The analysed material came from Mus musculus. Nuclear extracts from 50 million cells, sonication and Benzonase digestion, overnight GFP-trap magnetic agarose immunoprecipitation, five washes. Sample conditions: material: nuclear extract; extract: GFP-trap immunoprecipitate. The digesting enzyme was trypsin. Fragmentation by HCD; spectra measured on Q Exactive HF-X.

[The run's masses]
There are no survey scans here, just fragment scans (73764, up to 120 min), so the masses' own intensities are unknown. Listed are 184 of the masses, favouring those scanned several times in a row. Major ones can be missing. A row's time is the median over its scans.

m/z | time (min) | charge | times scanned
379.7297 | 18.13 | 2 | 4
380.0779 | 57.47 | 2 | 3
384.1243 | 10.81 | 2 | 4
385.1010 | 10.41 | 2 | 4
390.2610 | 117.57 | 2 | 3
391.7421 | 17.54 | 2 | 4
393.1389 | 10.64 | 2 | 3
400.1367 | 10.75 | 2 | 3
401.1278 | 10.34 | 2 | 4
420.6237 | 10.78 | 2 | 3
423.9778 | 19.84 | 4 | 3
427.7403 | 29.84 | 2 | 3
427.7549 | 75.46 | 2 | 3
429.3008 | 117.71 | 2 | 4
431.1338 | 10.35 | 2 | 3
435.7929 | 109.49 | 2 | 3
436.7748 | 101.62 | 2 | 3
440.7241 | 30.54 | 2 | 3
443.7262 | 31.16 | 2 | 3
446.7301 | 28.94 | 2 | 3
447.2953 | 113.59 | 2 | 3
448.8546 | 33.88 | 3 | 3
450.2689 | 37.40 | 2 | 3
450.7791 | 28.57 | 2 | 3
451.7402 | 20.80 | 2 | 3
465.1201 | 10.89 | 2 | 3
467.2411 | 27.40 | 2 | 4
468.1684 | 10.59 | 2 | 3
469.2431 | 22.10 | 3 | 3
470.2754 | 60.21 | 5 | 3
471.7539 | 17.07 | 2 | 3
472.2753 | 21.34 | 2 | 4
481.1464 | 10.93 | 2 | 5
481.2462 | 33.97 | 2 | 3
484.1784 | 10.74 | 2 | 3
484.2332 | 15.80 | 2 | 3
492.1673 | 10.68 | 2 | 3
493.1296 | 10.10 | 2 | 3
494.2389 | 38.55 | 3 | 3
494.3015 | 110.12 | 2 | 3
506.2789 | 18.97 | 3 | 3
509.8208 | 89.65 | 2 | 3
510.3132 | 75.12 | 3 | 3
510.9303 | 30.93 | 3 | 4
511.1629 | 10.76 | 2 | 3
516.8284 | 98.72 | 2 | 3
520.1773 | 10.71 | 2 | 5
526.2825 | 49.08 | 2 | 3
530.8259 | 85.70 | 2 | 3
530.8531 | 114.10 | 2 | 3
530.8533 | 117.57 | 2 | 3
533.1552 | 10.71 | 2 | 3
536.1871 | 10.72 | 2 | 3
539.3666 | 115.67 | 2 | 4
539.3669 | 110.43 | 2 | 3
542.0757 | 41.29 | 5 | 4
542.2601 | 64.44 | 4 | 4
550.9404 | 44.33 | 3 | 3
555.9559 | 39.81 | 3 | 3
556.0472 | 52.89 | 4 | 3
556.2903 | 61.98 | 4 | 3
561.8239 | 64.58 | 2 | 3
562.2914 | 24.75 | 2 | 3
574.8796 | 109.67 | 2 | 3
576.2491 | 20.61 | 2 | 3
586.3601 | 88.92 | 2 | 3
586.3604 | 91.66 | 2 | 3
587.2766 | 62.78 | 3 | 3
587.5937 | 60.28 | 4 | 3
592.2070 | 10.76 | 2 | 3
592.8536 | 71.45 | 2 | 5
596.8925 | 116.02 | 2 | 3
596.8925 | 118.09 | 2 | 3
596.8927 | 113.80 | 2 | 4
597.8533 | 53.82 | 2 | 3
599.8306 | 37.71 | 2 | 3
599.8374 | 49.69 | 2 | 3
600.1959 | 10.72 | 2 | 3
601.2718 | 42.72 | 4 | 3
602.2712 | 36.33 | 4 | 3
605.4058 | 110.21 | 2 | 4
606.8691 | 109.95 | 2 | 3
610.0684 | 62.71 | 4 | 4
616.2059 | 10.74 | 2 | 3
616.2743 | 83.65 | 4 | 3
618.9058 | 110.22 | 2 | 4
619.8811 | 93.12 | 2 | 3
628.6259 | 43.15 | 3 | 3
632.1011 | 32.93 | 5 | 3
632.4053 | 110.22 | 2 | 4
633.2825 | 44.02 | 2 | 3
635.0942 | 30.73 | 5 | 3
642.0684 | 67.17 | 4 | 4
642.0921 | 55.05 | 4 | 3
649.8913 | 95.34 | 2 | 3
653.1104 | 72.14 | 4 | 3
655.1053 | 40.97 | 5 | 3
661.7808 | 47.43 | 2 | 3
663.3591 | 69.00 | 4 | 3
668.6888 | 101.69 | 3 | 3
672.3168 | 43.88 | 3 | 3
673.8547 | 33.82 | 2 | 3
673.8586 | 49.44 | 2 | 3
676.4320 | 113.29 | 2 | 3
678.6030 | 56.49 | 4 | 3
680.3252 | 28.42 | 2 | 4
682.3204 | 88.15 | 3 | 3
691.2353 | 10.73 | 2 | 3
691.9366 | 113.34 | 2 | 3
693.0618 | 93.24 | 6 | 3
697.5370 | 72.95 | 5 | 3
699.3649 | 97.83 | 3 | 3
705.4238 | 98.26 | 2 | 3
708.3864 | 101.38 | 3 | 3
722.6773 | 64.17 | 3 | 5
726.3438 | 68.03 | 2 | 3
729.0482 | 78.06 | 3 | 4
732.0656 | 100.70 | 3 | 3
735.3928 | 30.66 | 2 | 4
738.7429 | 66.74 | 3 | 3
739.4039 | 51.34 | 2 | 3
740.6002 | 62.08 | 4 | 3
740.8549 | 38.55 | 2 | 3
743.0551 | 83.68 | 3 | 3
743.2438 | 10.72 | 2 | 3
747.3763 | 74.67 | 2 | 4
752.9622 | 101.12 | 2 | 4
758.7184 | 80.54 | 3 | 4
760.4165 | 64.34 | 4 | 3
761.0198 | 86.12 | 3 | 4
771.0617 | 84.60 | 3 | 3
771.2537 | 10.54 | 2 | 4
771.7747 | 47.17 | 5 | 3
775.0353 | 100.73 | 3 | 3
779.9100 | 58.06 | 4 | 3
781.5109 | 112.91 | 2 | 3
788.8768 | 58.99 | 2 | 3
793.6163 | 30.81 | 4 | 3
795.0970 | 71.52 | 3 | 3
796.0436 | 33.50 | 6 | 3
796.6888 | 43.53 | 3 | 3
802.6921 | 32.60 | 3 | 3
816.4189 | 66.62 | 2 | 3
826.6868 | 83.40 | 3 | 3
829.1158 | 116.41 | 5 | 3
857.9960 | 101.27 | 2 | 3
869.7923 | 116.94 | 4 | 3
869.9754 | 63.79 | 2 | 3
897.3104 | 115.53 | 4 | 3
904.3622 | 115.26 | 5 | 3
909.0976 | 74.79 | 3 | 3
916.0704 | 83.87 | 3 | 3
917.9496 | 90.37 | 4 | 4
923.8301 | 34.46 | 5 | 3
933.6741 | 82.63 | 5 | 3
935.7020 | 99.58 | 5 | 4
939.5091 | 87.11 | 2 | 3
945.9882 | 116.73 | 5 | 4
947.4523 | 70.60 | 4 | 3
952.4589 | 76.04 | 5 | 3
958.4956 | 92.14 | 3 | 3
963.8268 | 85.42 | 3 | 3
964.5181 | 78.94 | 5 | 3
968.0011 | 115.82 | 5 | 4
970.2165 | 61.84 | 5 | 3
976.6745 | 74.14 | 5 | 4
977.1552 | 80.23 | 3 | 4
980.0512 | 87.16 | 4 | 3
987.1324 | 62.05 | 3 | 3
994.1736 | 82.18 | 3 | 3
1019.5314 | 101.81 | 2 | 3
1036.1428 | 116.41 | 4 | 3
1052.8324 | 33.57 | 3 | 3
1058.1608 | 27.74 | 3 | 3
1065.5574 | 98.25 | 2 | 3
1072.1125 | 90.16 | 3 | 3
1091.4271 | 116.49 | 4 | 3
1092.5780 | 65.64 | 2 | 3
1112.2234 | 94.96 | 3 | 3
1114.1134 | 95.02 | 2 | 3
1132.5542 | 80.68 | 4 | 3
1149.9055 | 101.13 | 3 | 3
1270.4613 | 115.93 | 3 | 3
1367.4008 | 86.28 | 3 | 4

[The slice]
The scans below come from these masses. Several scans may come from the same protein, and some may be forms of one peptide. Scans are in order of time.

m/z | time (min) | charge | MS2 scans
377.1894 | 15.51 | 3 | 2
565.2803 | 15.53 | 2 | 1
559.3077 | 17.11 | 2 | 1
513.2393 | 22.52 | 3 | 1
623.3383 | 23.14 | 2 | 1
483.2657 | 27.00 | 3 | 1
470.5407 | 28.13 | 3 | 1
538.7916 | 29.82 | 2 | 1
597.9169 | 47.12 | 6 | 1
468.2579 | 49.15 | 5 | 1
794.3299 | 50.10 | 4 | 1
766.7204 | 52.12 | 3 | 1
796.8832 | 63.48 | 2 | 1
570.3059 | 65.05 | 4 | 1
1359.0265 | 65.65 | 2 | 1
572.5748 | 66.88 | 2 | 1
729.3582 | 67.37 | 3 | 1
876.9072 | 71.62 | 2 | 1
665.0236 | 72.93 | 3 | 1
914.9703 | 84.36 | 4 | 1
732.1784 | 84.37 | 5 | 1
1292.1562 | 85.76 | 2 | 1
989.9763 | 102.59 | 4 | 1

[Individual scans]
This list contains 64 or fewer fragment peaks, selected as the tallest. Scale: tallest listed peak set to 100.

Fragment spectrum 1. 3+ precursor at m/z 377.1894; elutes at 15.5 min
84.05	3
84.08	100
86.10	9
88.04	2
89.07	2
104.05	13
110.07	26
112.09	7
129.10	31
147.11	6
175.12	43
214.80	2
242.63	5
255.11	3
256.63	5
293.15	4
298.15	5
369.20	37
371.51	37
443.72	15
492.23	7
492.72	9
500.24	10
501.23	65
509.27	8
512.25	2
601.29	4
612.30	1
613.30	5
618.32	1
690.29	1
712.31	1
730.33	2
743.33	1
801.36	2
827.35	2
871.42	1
Marked peaks:
y1 +R 175.12
y3 +GH 369.20
y4 +M 500.24
y5 +T 601.29
y6 +E 730.33
y7^2 +R 443.72
y8^2 +D 501.23
y8-H2O^2 492.23
y8-NH3^2 492.72
b4-NH3 512.25
b4-NH3^2 256.63
b5-NH3 613.30
b7-NH3 801.36
p-NH3^3 371.51
E-H2O immonium 84.05
K-NH3 immonium 84.08
D immonium 88.04
M immonium 104.05
H immonium 110.07
R-NH3 immonium 112.09
ID: KDRETMGHR, confident, 99%

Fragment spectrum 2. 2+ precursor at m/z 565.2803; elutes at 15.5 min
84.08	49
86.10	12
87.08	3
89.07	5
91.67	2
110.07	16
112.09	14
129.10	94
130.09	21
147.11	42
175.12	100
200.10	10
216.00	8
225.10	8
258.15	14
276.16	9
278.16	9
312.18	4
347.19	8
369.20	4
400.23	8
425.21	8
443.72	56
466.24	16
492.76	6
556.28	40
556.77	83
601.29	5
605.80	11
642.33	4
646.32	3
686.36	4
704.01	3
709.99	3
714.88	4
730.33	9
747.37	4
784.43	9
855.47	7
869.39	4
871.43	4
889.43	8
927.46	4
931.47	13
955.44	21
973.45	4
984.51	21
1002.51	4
The same neutral mass as scan 1, in a different charge state and at about the same time. Recurring here: scan 1's y1, y3, y5, y6 and y7^2.
Marked peaks:
y1 +R 175.12
y2 +H 312.18
y3 +G 369.20
y5 +TM 601.29
y6 +E 730.33
y7^2 +R 443.72
b3 +KDR 400.23
b8 955.44
p-H2O^2 556.28
p-NH3^2 556.77
K-NH3 immonium 84.08
H immonium 110.07
R-NH3 immonium 112.09
ID: KDRETMGHR, confident, 99%

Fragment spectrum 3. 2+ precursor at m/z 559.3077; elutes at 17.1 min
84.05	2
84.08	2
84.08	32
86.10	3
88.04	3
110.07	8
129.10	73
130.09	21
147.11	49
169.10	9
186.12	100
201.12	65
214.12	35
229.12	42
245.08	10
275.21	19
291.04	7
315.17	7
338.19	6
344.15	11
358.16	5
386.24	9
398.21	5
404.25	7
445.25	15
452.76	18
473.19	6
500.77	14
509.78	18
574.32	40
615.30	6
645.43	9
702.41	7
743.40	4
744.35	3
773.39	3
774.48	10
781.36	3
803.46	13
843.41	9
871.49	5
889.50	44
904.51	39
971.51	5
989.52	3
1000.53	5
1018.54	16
Marked peaks:
y1 +K 147.11
y2 +K 275.21
y3 +E 404.25
y5 +LK 645.43
y6 +E 774.48
y7 +D 889.50
y7^2 445.25
y8 +E 1018.54
y8^2 509.78
b2 +VE 229.12
b3 +D 344.15
b4 +E 473.19
b7 +LKE 843.41
b8 +K 971.51
y1-H2O 129.10
y1-NH3 130.09
y3-H2O 386.24
y7-H2O 871.49
y8-H2O 1000.53
y8-H2O^2 500.77
a2 201.12
internal ED 245.08
internal DEL 358.16
E-H2O immonium 84.05
K-NH3 immonium 84.08
L/I immonium 86.10
D immonium 88.04
ID: VEDELKEKK, confident, 99%

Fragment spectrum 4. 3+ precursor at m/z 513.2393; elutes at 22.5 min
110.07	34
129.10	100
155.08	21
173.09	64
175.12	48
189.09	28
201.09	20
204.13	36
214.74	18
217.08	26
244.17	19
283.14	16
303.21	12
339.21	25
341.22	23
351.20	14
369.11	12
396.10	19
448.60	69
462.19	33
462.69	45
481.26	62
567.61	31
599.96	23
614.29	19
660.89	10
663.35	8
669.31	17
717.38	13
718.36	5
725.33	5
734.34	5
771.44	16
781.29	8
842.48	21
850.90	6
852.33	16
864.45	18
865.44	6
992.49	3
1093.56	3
Marked peaks:
y2 +RK 303.21
y5 +NYH 717.38
y6 +F 864.45
y7 +Q 992.49
y8 +T 1093.56
y10^2 +ED 669.31
b2 +AE 201.09
y1-H2O 129.10
y11-NH3^2 725.33
a2 173.09
H immonium 110.07
ID: AEEDTQFNYHRK, confident, 99%

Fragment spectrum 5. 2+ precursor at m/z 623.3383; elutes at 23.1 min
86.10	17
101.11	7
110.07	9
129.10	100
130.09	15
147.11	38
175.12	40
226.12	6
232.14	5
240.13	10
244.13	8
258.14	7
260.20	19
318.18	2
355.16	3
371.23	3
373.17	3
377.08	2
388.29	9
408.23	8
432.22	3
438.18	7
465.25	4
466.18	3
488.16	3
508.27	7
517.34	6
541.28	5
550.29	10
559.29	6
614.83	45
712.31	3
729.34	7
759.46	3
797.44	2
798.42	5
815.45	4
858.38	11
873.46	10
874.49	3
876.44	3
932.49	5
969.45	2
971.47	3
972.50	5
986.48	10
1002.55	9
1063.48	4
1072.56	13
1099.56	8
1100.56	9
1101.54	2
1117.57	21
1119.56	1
Marked peaks:
y1 +K 147.11
y2 +L 260.20
y3 +K 388.29
y4 +E 517.34
y6 +EI 759.46
y8 +EN 1002.55
y9 +D 1117.57
y9^2 559.29
b2 +KD 244.13
b3 +E 373.17
b6 +NEI 729.34
b7 +E 858.38
b8 +K 986.48
b9 +L 1099.56
b9^2 550.29
y1-H2O 129.10
y1-NH3 130.09
y6-H2O^2 371.23
b2-H2O 226.12
b3-H2O 355.16
b6-NH3 712.31
b8-NH3 969.45
b9-H2O^2 541.28
a1 101.11
p-NH3^2 614.83
internal EK-H2O 240.13
internal EK 258.14
internal DENE 488.16
L/I immonium 86.10
b9 13C 1100.56
ID: KDENEIEKLK, confident, 99%

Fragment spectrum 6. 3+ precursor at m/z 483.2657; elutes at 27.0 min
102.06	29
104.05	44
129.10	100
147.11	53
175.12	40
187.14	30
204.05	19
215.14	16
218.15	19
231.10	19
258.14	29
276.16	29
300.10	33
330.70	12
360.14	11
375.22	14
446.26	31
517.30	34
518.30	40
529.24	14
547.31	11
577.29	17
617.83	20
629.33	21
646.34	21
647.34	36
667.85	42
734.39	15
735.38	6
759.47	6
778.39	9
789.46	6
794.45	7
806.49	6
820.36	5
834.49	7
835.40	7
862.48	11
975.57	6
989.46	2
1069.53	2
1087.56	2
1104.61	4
Marked peaks:
y1 +K 147.11
y2 +A 218.15
y6 734.39
y7 +K 862.48
y8 +L 975.57
y9 +E 1104.61
y11^2 +TE 667.85
b2 +LT 215.14
y1-H2O 129.10
a2 187.14
internal TEE 360.14
E immonium 102.06
M immonium 104.05
ID: LTEELKEQMKAK, confident, 99%
Likely also present: EGMEAAVEK (2+, m/z 482.23): y2 276.16, y3 375.22, y4 446.26, y5 517.30, y6 646.34

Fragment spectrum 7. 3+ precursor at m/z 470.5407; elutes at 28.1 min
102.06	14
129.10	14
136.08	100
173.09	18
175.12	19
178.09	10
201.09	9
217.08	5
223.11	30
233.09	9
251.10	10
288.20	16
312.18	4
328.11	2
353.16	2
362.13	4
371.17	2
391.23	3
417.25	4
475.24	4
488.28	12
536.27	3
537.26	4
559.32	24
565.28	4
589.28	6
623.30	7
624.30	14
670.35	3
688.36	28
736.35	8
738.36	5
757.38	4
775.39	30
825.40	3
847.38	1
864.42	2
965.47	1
Compared with scan 4, the neutral mass is about 128.10 Da lighter. The peaks in common include that scan's b2. Shifted by that mass: that scan's y2 to 175.12 (y1 here), y5 to 589.28 (y4 here), y6 to 736.35 (y5 here), y7 to 864.42 (y6 here), y8 to 965.47 (y7 here).
Marked peaks:
y1 +R 175.12
y2 +H 312.18
y3 +Y 475.24
y4 +N 589.28
y5 +F 736.35
y6 +Q 864.42
y7 +T 965.47
b2 +AE 201.09
y6-NH3 847.38
a2 173.09
E immonium 102.06
Y immonium 136.08
ID: AEEDTQFNYHR, confident, 99%

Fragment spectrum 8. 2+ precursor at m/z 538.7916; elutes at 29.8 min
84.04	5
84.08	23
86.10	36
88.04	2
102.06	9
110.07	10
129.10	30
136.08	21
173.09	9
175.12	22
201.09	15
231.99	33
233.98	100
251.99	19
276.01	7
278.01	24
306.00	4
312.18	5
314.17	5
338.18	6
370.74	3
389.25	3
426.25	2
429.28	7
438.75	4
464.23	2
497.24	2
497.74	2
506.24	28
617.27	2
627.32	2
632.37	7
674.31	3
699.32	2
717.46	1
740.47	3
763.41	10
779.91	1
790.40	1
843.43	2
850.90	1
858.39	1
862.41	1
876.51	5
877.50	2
Marked peaks:
y1 +R 175.12
y5 632.37
y6 +M 763.41
y7^2 +I 438.75
b2 +AE 201.09
b3 +I 314.17
a2 173.09
E-H2O immonium 84.04
K-NH3 immonium 84.08
L/I immonium 86.10
E immonium 102.06
ID: AEIMESIKR, confident, 98%

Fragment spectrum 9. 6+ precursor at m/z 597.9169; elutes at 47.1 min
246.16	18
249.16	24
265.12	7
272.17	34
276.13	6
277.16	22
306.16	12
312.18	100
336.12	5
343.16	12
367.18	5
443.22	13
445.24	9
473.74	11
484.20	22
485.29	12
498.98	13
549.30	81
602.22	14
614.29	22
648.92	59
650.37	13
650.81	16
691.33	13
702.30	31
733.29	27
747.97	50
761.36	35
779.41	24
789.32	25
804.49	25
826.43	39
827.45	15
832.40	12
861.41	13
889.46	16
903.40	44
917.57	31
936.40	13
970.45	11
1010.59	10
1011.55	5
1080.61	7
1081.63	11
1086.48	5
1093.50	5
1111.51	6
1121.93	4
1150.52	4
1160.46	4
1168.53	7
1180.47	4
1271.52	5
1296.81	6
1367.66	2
Marked peaks:
y2 +MR 306.16
y3 +H 443.22
b3 +DLN 343.16
b23^2 1271.52
ID: DLNYCFSGM(+15.99)SDHRYGDGGSTFQSTTGHCVHMR, tentative, 60%; else other, tentative, 40%

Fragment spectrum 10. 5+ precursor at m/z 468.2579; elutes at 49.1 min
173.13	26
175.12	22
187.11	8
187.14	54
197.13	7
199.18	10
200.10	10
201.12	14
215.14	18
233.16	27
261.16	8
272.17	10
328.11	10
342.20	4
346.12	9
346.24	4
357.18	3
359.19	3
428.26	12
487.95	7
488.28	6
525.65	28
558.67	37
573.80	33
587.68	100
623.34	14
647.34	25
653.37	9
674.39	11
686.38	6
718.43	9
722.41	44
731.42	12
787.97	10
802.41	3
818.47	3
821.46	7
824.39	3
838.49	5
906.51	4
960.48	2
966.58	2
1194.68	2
Marked peaks:
y3 +AKK 346.24
y7 838.49
y8 +K 966.58
y10 +DL 1194.68
y12^2 +LQ 718.43
b3 +IID 342.20
y7-NH3 821.46
y11-NH3^2 653.37
a2 199.18
ID: IIDETMAQLQDLKNQHLAKK, fairly confident, 90%

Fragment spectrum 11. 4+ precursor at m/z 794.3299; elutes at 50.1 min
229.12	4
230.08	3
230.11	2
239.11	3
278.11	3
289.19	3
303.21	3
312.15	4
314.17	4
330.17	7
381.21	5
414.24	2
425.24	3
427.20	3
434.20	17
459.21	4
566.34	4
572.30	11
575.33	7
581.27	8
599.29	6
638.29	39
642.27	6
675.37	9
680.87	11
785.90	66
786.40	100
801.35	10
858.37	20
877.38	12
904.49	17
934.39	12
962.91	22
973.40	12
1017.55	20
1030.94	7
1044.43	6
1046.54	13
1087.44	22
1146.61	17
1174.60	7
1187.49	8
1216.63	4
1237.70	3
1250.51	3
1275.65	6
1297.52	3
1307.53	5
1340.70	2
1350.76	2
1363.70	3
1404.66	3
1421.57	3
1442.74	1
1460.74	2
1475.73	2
Marked peaks: none made
ID: unassigned

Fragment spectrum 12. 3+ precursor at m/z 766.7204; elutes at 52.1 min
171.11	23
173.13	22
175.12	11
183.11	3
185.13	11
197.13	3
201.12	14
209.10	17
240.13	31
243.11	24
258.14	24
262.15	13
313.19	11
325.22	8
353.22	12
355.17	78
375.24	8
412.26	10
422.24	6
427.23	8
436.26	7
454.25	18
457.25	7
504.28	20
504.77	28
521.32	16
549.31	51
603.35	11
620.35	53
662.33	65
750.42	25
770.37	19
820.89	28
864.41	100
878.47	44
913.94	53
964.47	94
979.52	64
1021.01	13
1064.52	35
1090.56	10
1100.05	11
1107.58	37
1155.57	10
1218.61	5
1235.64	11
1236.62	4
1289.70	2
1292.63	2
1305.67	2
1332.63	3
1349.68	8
Marked peaks:
y1 +R 175.12
y4 +PQG 457.25
y9^2 504.77
y11^2 +WE 662.33
y13^2 +TD 770.37
y14^2 +T 820.89
y15^2 +S 864.41
y16^2 +V 913.94
y17^2 +T 964.47
y18^2 +I 1021.01
y19^2 +S 1064.52
y20^2 +A 1100.05
b2 +VA 171.11
b3 +S 258.14
b3-H2O 240.13
b4-H2O 353.22
internal SI-CO 173.13
internal SI-H2O 183.11
internal SI 201.12
ID: VASITVSTTDWEPSNPRPQGR, confident, 99%
Likely also present: AINQQTGAFVEISR (2+, m/z 767.40): b2 185.13, y2 262.15, y3 375.24, b4 427.23, y4 504.28, y5 603.35, y6 750.42, y8 878.47, y9 979.52, y10 1107.58, y11 1235.64, y12 1349.68

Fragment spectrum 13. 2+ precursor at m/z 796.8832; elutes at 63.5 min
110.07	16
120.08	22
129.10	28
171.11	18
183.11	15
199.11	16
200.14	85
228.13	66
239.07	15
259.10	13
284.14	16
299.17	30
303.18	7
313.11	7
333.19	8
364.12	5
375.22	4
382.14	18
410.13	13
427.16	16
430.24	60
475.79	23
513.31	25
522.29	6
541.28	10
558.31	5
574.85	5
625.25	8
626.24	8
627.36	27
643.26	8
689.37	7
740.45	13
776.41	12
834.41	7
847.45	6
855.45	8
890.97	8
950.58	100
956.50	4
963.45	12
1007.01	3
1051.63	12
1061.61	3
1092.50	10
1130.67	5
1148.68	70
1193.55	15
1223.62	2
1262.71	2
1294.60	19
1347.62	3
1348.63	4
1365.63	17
Marked peaks:
y2 +WK 333.19
y3 +P 430.24
y4 +Q 558.31
y6 +EF 834.41
y7 +E 963.45
y8 +E 1092.50
y9 +T 1193.55
y10 +T 1294.60
y11 +A 1365.63
b2 +NL 228.13
b3 +A 299.17
y1-H2O 129.10
y4-NH3 541.28
y11-H2O 1347.62
a2 200.14
F immonium 120.08
y11-H2O 13C 1348.63
ID: NLATTEEEFQPWK, confident, 99%

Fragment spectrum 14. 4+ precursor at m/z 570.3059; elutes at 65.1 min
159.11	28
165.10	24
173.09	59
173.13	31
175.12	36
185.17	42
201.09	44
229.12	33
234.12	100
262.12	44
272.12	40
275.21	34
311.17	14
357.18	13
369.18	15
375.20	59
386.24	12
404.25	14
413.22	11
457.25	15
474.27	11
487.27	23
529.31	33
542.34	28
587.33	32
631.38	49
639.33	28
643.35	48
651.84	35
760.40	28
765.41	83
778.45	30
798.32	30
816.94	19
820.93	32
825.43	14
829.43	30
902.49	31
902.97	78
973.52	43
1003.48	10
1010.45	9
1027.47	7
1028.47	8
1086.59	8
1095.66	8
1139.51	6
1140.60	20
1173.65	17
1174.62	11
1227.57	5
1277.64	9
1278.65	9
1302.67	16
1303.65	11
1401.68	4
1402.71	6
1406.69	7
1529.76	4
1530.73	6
Marked peaks:
y1 +R 175.12
y4 +PKE 529.31
y5 +N 643.35
y7 +MK 902.49
y8 +A 973.52
y8^2 487.27
y10 +SI 1173.65
y10^2 587.33
y11 +E 1302.67
y11^2 651.84
y14^2 +GAV 765.41
y15^2 +Q 829.43
y16^2 +F 902.97
b2 +NF 262.12
b3 +L 375.20
b4 +V 474.27
y15-NH3^2 820.93
b4-NH3 457.25
a2 234.12
internal VE 229.12
internal GAVE 357.18
ID: NFLVFQGAVESIAMKNPKER, confident, 99%

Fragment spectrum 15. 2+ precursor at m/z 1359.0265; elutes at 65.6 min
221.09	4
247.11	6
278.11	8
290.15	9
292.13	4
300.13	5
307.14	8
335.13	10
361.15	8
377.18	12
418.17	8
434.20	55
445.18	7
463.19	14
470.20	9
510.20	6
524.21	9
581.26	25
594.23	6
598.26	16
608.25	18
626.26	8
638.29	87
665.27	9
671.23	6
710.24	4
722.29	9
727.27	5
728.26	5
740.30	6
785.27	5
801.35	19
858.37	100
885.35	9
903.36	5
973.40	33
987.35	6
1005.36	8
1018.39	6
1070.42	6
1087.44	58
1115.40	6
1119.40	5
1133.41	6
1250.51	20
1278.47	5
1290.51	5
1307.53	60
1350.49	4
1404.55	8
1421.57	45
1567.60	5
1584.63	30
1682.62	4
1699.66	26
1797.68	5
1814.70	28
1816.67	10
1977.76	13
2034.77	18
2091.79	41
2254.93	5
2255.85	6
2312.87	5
Marked peaks:
y2 +DR 290.15
y3 +S 377.18
y4 +G 434.20
y5 +F 581.26
y6 +G 638.29
y7 +Y 801.35
y8 +G 858.37
y9 +D 973.40
y10 +N 1087.44
y11 +Y 1250.51
y12 +G 1307.53
y13 +N 1421.57
y14 +Y 1584.63
y15 +D 1699.66
y16 +D 1814.70
y17 +Y 1977.76
y18 +G 2034.77
y19 +G 2091.79
b3 +GAY 292.13
b6 +GGG 463.19
b7 +Y 626.26
b9 +GG 740.30
b10 +Y 903.36
b11 +D 1018.39
b12 +D 1133.41
y10-NH3 1070.42
y12-NH3 1290.51
y13-NH3 1404.55
y14-NH3 1567.60
y15-NH3 1682.62
b6-H2O 445.18
b7-H2O 608.25
b8-H2O 665.27
b9-H2O 722.29
b10-H2O 885.35
b12-H2O 1115.40
b13-H2O 1278.47
a7 598.26
internal YG 221.09
internal YN 278.11
internal YNG 335.13
ID: GAYGGGYGGYDDYNGYNDGYGFGSDR, confident, 99%

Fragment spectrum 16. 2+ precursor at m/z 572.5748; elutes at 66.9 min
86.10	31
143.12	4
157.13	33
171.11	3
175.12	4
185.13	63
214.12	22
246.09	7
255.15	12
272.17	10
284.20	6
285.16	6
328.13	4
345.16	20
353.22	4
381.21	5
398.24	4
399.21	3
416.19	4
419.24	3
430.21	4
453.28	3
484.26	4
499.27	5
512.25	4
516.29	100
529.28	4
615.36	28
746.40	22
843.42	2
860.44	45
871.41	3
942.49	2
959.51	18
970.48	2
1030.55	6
Marked peaks: none made
ID: none found

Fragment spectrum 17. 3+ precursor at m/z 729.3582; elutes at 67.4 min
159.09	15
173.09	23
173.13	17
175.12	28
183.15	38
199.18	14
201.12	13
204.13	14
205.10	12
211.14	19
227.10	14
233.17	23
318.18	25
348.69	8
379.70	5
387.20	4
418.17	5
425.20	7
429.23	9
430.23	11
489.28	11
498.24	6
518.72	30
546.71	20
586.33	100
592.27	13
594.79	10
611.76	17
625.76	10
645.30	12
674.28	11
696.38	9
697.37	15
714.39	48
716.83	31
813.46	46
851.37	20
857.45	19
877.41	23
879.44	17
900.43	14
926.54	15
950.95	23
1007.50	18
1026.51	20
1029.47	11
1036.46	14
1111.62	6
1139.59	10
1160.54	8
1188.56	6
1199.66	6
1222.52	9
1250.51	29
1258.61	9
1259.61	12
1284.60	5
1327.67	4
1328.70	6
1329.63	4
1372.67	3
Marked peaks:
y3 +YDK 425.20
y8^2 498.24
y15^2 877.41
y16^2 +F 950.95
y17^2 +L 1007.50
b2 +TA 173.09
ID: TALFEEISRSGELAQEYDK, leaning, 75%; else other, doubtful, 25%

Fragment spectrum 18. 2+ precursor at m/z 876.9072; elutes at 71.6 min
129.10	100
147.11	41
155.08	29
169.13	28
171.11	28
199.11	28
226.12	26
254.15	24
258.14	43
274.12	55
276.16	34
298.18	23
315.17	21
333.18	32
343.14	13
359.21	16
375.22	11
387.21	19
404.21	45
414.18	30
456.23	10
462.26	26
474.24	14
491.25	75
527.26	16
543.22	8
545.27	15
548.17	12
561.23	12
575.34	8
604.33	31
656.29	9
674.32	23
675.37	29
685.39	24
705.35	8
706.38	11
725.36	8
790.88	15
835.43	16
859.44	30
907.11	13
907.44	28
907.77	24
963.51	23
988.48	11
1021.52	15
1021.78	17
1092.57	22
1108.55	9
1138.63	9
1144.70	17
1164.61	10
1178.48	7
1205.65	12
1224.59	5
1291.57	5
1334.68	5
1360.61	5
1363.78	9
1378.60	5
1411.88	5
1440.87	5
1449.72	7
Marked peaks:
y1 +K 147.11
y2 +E 276.16
y3 +V 375.22
y4 +S 462.26
y5 +L 575.34
y6 +M 706.38
y7 +E 835.43
y8 +K 963.51
y9 +E 1092.57
y10 +L 1205.65
y11 +E 1334.68
y12 +D 1449.72
y12^2 725.36
y13^2 +M 790.88
b5 548.17
b10 1178.48
b11 +L 1291.57
b12 +S 1378.60
y1-H2O 129.10
y2-H2O 258.14
ID: GDMDELEKEMLSVEK, confident, 99%

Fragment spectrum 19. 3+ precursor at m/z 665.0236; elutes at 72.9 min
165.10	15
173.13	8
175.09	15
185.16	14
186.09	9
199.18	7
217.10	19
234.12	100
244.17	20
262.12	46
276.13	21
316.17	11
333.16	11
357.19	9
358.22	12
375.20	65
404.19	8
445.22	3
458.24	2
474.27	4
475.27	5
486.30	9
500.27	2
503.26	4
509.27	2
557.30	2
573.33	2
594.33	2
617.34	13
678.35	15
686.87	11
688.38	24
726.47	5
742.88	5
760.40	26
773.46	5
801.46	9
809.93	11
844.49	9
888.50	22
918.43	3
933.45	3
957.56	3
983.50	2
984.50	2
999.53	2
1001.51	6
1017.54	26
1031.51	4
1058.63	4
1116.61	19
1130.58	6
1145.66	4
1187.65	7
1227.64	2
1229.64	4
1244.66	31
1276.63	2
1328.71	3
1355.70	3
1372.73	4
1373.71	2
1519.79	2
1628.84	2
Relative to scan 14, this peptide measures about 285.15 Da lighter. The peaks in common include scan 14's b2, b3 and b4. Moved by the same mass: that scan's y4 to 244.17 (y2 here), y7 to 617.34 (y5 here), y8 to 688.38 (y6 here), y10 to 888.50 (y8 here), y11 to 1017.54 (y9 here).
Marked peaks:
y2 +PK 244.17
y4 +KN 486.30
y5 +M 617.34
y6 +A 688.38
y7 +I 801.46
y8 +S 888.50
y9 +E 1017.54
y9^2 509.27
y10 +V 1116.61
y11 +A 1187.65
y11^2 594.33
y12 +G 1244.66
y13 +Q 1372.73
y13^2 686.87
y14 +F 1519.79
y14^2 760.40
y15^2 +V 809.93
b2 +NF 262.12
b3 +L 375.20
b4 +V 474.27
y9-H2O 999.53
y12-NH3 1227.64
y13-NH3 1355.70
y13-NH3^2 678.35
b3-H2O 357.19
a2 234.12
internal QG 186.09
internal FQ 276.13
internal IAM 316.17
internal FQG 333.16
internal FQGA 404.19
internal AMKN 445.22
ID: NFLVFQGAVESIAMKNPK, confident, 99%

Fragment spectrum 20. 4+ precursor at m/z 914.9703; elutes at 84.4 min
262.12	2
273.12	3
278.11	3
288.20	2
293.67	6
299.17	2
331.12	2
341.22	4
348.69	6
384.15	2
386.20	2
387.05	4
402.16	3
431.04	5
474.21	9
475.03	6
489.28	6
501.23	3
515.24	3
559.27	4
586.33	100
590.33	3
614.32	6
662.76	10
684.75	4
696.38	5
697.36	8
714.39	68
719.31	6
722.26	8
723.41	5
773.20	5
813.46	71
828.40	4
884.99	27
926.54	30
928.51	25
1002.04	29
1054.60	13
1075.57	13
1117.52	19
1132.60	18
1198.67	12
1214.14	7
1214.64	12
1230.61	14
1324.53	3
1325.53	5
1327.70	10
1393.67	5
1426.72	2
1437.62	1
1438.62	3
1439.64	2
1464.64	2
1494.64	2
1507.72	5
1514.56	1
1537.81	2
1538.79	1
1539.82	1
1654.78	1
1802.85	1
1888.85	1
Marked peaks:
y6 614.32
y16^2 884.99
y16^3 590.33
y17^2 +S 928.51
y18^2 +F 1002.04
y19^2 +F 1075.57
y20^2 +N 1132.60
y21^2 +Y 1214.14
b10 1117.52
b10^2 559.27
b11 +I 1230.61
b12 +Y 1393.67
b13 +N 1507.72
b14 +F 1654.78
y13-NH3^2 714.39
y21^2 13C 1214.64
ID: GLPYRATENDIYNFFSPLNPVRVHIEIGPDGR, fairly confident, 90%

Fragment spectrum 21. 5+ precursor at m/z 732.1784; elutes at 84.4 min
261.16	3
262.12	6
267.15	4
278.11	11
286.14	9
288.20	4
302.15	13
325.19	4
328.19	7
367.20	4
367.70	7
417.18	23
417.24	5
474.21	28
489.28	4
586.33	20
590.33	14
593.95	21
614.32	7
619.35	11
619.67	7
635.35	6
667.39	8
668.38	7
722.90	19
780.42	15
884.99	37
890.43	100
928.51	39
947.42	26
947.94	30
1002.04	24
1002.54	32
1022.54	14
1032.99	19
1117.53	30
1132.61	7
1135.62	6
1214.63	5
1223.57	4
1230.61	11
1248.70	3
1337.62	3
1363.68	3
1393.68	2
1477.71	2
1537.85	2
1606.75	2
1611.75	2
The same neutral mass as scan 20, at another charge and at about the same time. Shared peaks include that scan's b11, b12, y6, y16^2, y16^3, y17^2, y18^2 and y20^2.
Marked peaks:
y6 614.32
y13^2 722.90
y16^2 +PLN 884.99
y16^3 590.33
y17^2 +S 928.51
y17^3 619.35
y18^2 +F 1002.04
y20^2 +NF 1132.61
b10 1117.53
b11 +I 1230.61
b12 +Y 1393.68
internal PLN 325.19
y18^2 13C 1002.54
ID: GLPYRATENDIYNFFSPLNPVRVHIEIGPDGR, fairly confident, 90%

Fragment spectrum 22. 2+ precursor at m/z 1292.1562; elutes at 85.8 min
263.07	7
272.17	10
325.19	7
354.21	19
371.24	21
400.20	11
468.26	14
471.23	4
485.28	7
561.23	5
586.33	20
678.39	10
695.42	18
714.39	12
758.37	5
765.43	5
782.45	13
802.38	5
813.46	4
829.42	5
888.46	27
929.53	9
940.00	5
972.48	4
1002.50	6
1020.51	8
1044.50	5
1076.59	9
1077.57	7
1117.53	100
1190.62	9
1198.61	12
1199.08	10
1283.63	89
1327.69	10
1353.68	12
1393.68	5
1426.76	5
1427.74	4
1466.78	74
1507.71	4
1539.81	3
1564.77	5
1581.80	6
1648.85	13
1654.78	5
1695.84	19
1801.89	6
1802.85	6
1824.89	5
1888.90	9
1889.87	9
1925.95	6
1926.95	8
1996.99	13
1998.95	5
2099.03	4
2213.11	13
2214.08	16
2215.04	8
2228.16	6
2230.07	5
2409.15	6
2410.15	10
Compared with scan 20, this peptide measures about 1073.55 Da lighter. Shared peaks include scan 20's b10, b12, b13 and b14.
Marked peaks:
y3 +PVR 371.24
y4 +N 485.28
y6 +PL 695.42
y7 +S 782.45
y8 +F 929.53
y9 +F 1076.59
y10 +N 1190.62
y11 +Y 1353.68
y12 +I 1466.78
y13 +D 1581.80
y14 +N 1695.84
y15 +E 1824.89
y16 +T 1925.95
y17 +A 1996.99
b8 888.46
b9 +N 1002.50
b10 +D 1117.53
b12 +IY 1393.68
b13 +N 1507.71
b14 +F 1654.78
b15 +F 1801.89
b16 +S 1888.90
b18 +PL 2099.03
b21 +NPV 2409.15
y3-NH3 354.21
y4-NH3 468.26
y6-NH3 678.39
y7-NH3 765.43
y13-NH3 1564.77
p-NH3^2 1283.63
internal PLN 325.19
y16 13C 1926.95
b21 13C 2410.15
ID: GLPYRATENDIYNFFSPLNPVR, confident, 99%

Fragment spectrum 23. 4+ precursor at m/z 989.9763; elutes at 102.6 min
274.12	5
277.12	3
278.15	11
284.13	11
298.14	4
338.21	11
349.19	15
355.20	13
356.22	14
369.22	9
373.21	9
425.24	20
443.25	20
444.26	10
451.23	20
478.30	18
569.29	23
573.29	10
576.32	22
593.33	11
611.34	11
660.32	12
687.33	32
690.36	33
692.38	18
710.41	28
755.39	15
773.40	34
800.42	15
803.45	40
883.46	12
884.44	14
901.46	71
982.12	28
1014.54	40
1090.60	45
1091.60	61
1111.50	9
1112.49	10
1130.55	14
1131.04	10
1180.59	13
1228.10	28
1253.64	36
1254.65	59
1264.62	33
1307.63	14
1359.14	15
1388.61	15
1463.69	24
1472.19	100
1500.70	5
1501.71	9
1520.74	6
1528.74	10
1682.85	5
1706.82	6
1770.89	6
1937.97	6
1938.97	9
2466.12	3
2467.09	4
Marked peaks:
y4 478.30
y5 +D 593.33
y25^2 1359.14
y27^2 +PE 1472.19
y28^2 +L 1528.74
b5 573.29
b6 +S 660.32
b7 +L 773.40
b8 +Q 901.46
b8^2 451.23
b9 +L 1014.54
b7-H2O 755.39
b8-H2O 883.46
b8-NH3 884.44
internal PEG 284.13
ID: TLDKDSLQLPEGLCLM(+15.99)QTSFGD(-18.01)VPHFGVFCSDFIAK, doubtful, 10%; else TLDKDSLQLPEGLCLM(+15.99)QTS(-18.01)FGDVPHFGVFCSDFIAK, doubtful, 10%; else TLDKDSLQLPEGLCLM(+15.99)QTSFGDVPHFGVFCS(-18.01)DFIAK, doubtful, 10%; else TLDKDSLQLPEGLCLM(+15.99)QT(-18.01)SFGDVPHFGVFCSDFIAK, doubtful, 5%; else other, leaning, 65%

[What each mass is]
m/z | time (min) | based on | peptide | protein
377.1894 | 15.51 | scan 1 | KDRETMGHR | Hnrnph1 (or a close relative)
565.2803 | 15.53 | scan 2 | KDRETMGHR | Hnrnph1 (or a close relative)
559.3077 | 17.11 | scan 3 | VEDELKEKK | Smc1a
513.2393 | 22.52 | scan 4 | AEEDTQFNYHRK | Smc1a
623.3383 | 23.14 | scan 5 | KDENEIEKLK | Smc1a
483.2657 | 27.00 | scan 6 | LTEELKEQMKAK | Smc1a
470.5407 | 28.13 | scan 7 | AEEDTQFNYHR | Smc1a
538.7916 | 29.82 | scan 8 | AEIMESIKR | Smc1a
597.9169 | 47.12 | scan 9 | DLNYCFSGM(+15.99)SDHRYGDGGSTFQSTTGHCVHMR (uncertain) | Hnrnph1, if the peptide is right
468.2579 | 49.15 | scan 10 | IIDETMAQLQDLKNQHLAKK | Smc1a
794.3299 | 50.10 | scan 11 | no label | -
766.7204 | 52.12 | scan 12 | VASITVSTTDWEPSNPRPQGR | Zfp280b
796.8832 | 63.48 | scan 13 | NLATTEEEFQPWK | Prdm14
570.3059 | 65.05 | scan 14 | NFLVFQGAVESIAMKNPKER | Smc1a
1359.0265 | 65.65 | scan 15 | GAYGGGYGGYDDYNGYNDGYGFGSDR | Hnrnph1
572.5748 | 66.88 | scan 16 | no label | -
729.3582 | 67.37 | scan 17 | TALFEEISRSGELAQEYDK (uncertain) | Smc1a, if the peptide is right
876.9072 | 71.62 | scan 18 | GDMDELEKEMLSVEK | Smc1a
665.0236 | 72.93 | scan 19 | NFLVFQGAVESIAMKNPK | Smc1a
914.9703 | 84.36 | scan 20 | GLPYRATENDIYNFFSPLNPVRVHIEIGPDGR | Hnrnph1
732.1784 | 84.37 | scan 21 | GLPYRATENDIYNFFSPLNPVRVHIEIGPDGR | Hnrnph1
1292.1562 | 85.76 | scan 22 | GLPYRATENDIYNFFSPLNPVR | Hnrnph1
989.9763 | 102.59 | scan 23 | TLDKDSLQLPEGLCLM(+15.99)QTSFGD(-18.01)VPHFGVFCSDFIAK (only a guess) | Prdm14, if the peptide is right

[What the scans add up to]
- Scans 1, 2, 15, 20, 21 and 22: 4 peptides of Heterogeneous nuclear ribonucleoprotein H (Hnrnph1, O35737). These scans cover residues 73-81, 234-259 and 295-326 of its 449 residues. 1 of the peptides could also come from a close relative. Scan 9 may belong here too.
- Scans 3, 4, 5, 6, 7, 8, 10, 14, 18 and 19: 10 peptides of Structural maintenance of chromosomes protein 1A (Smc1a, Q9CU62). These scans cover residues 132-151, 178-189, 259-267, 331-345, 501-509, 681-692, 844-853 and 862-881 of its 1233 residues. Scan 17 may belong here too.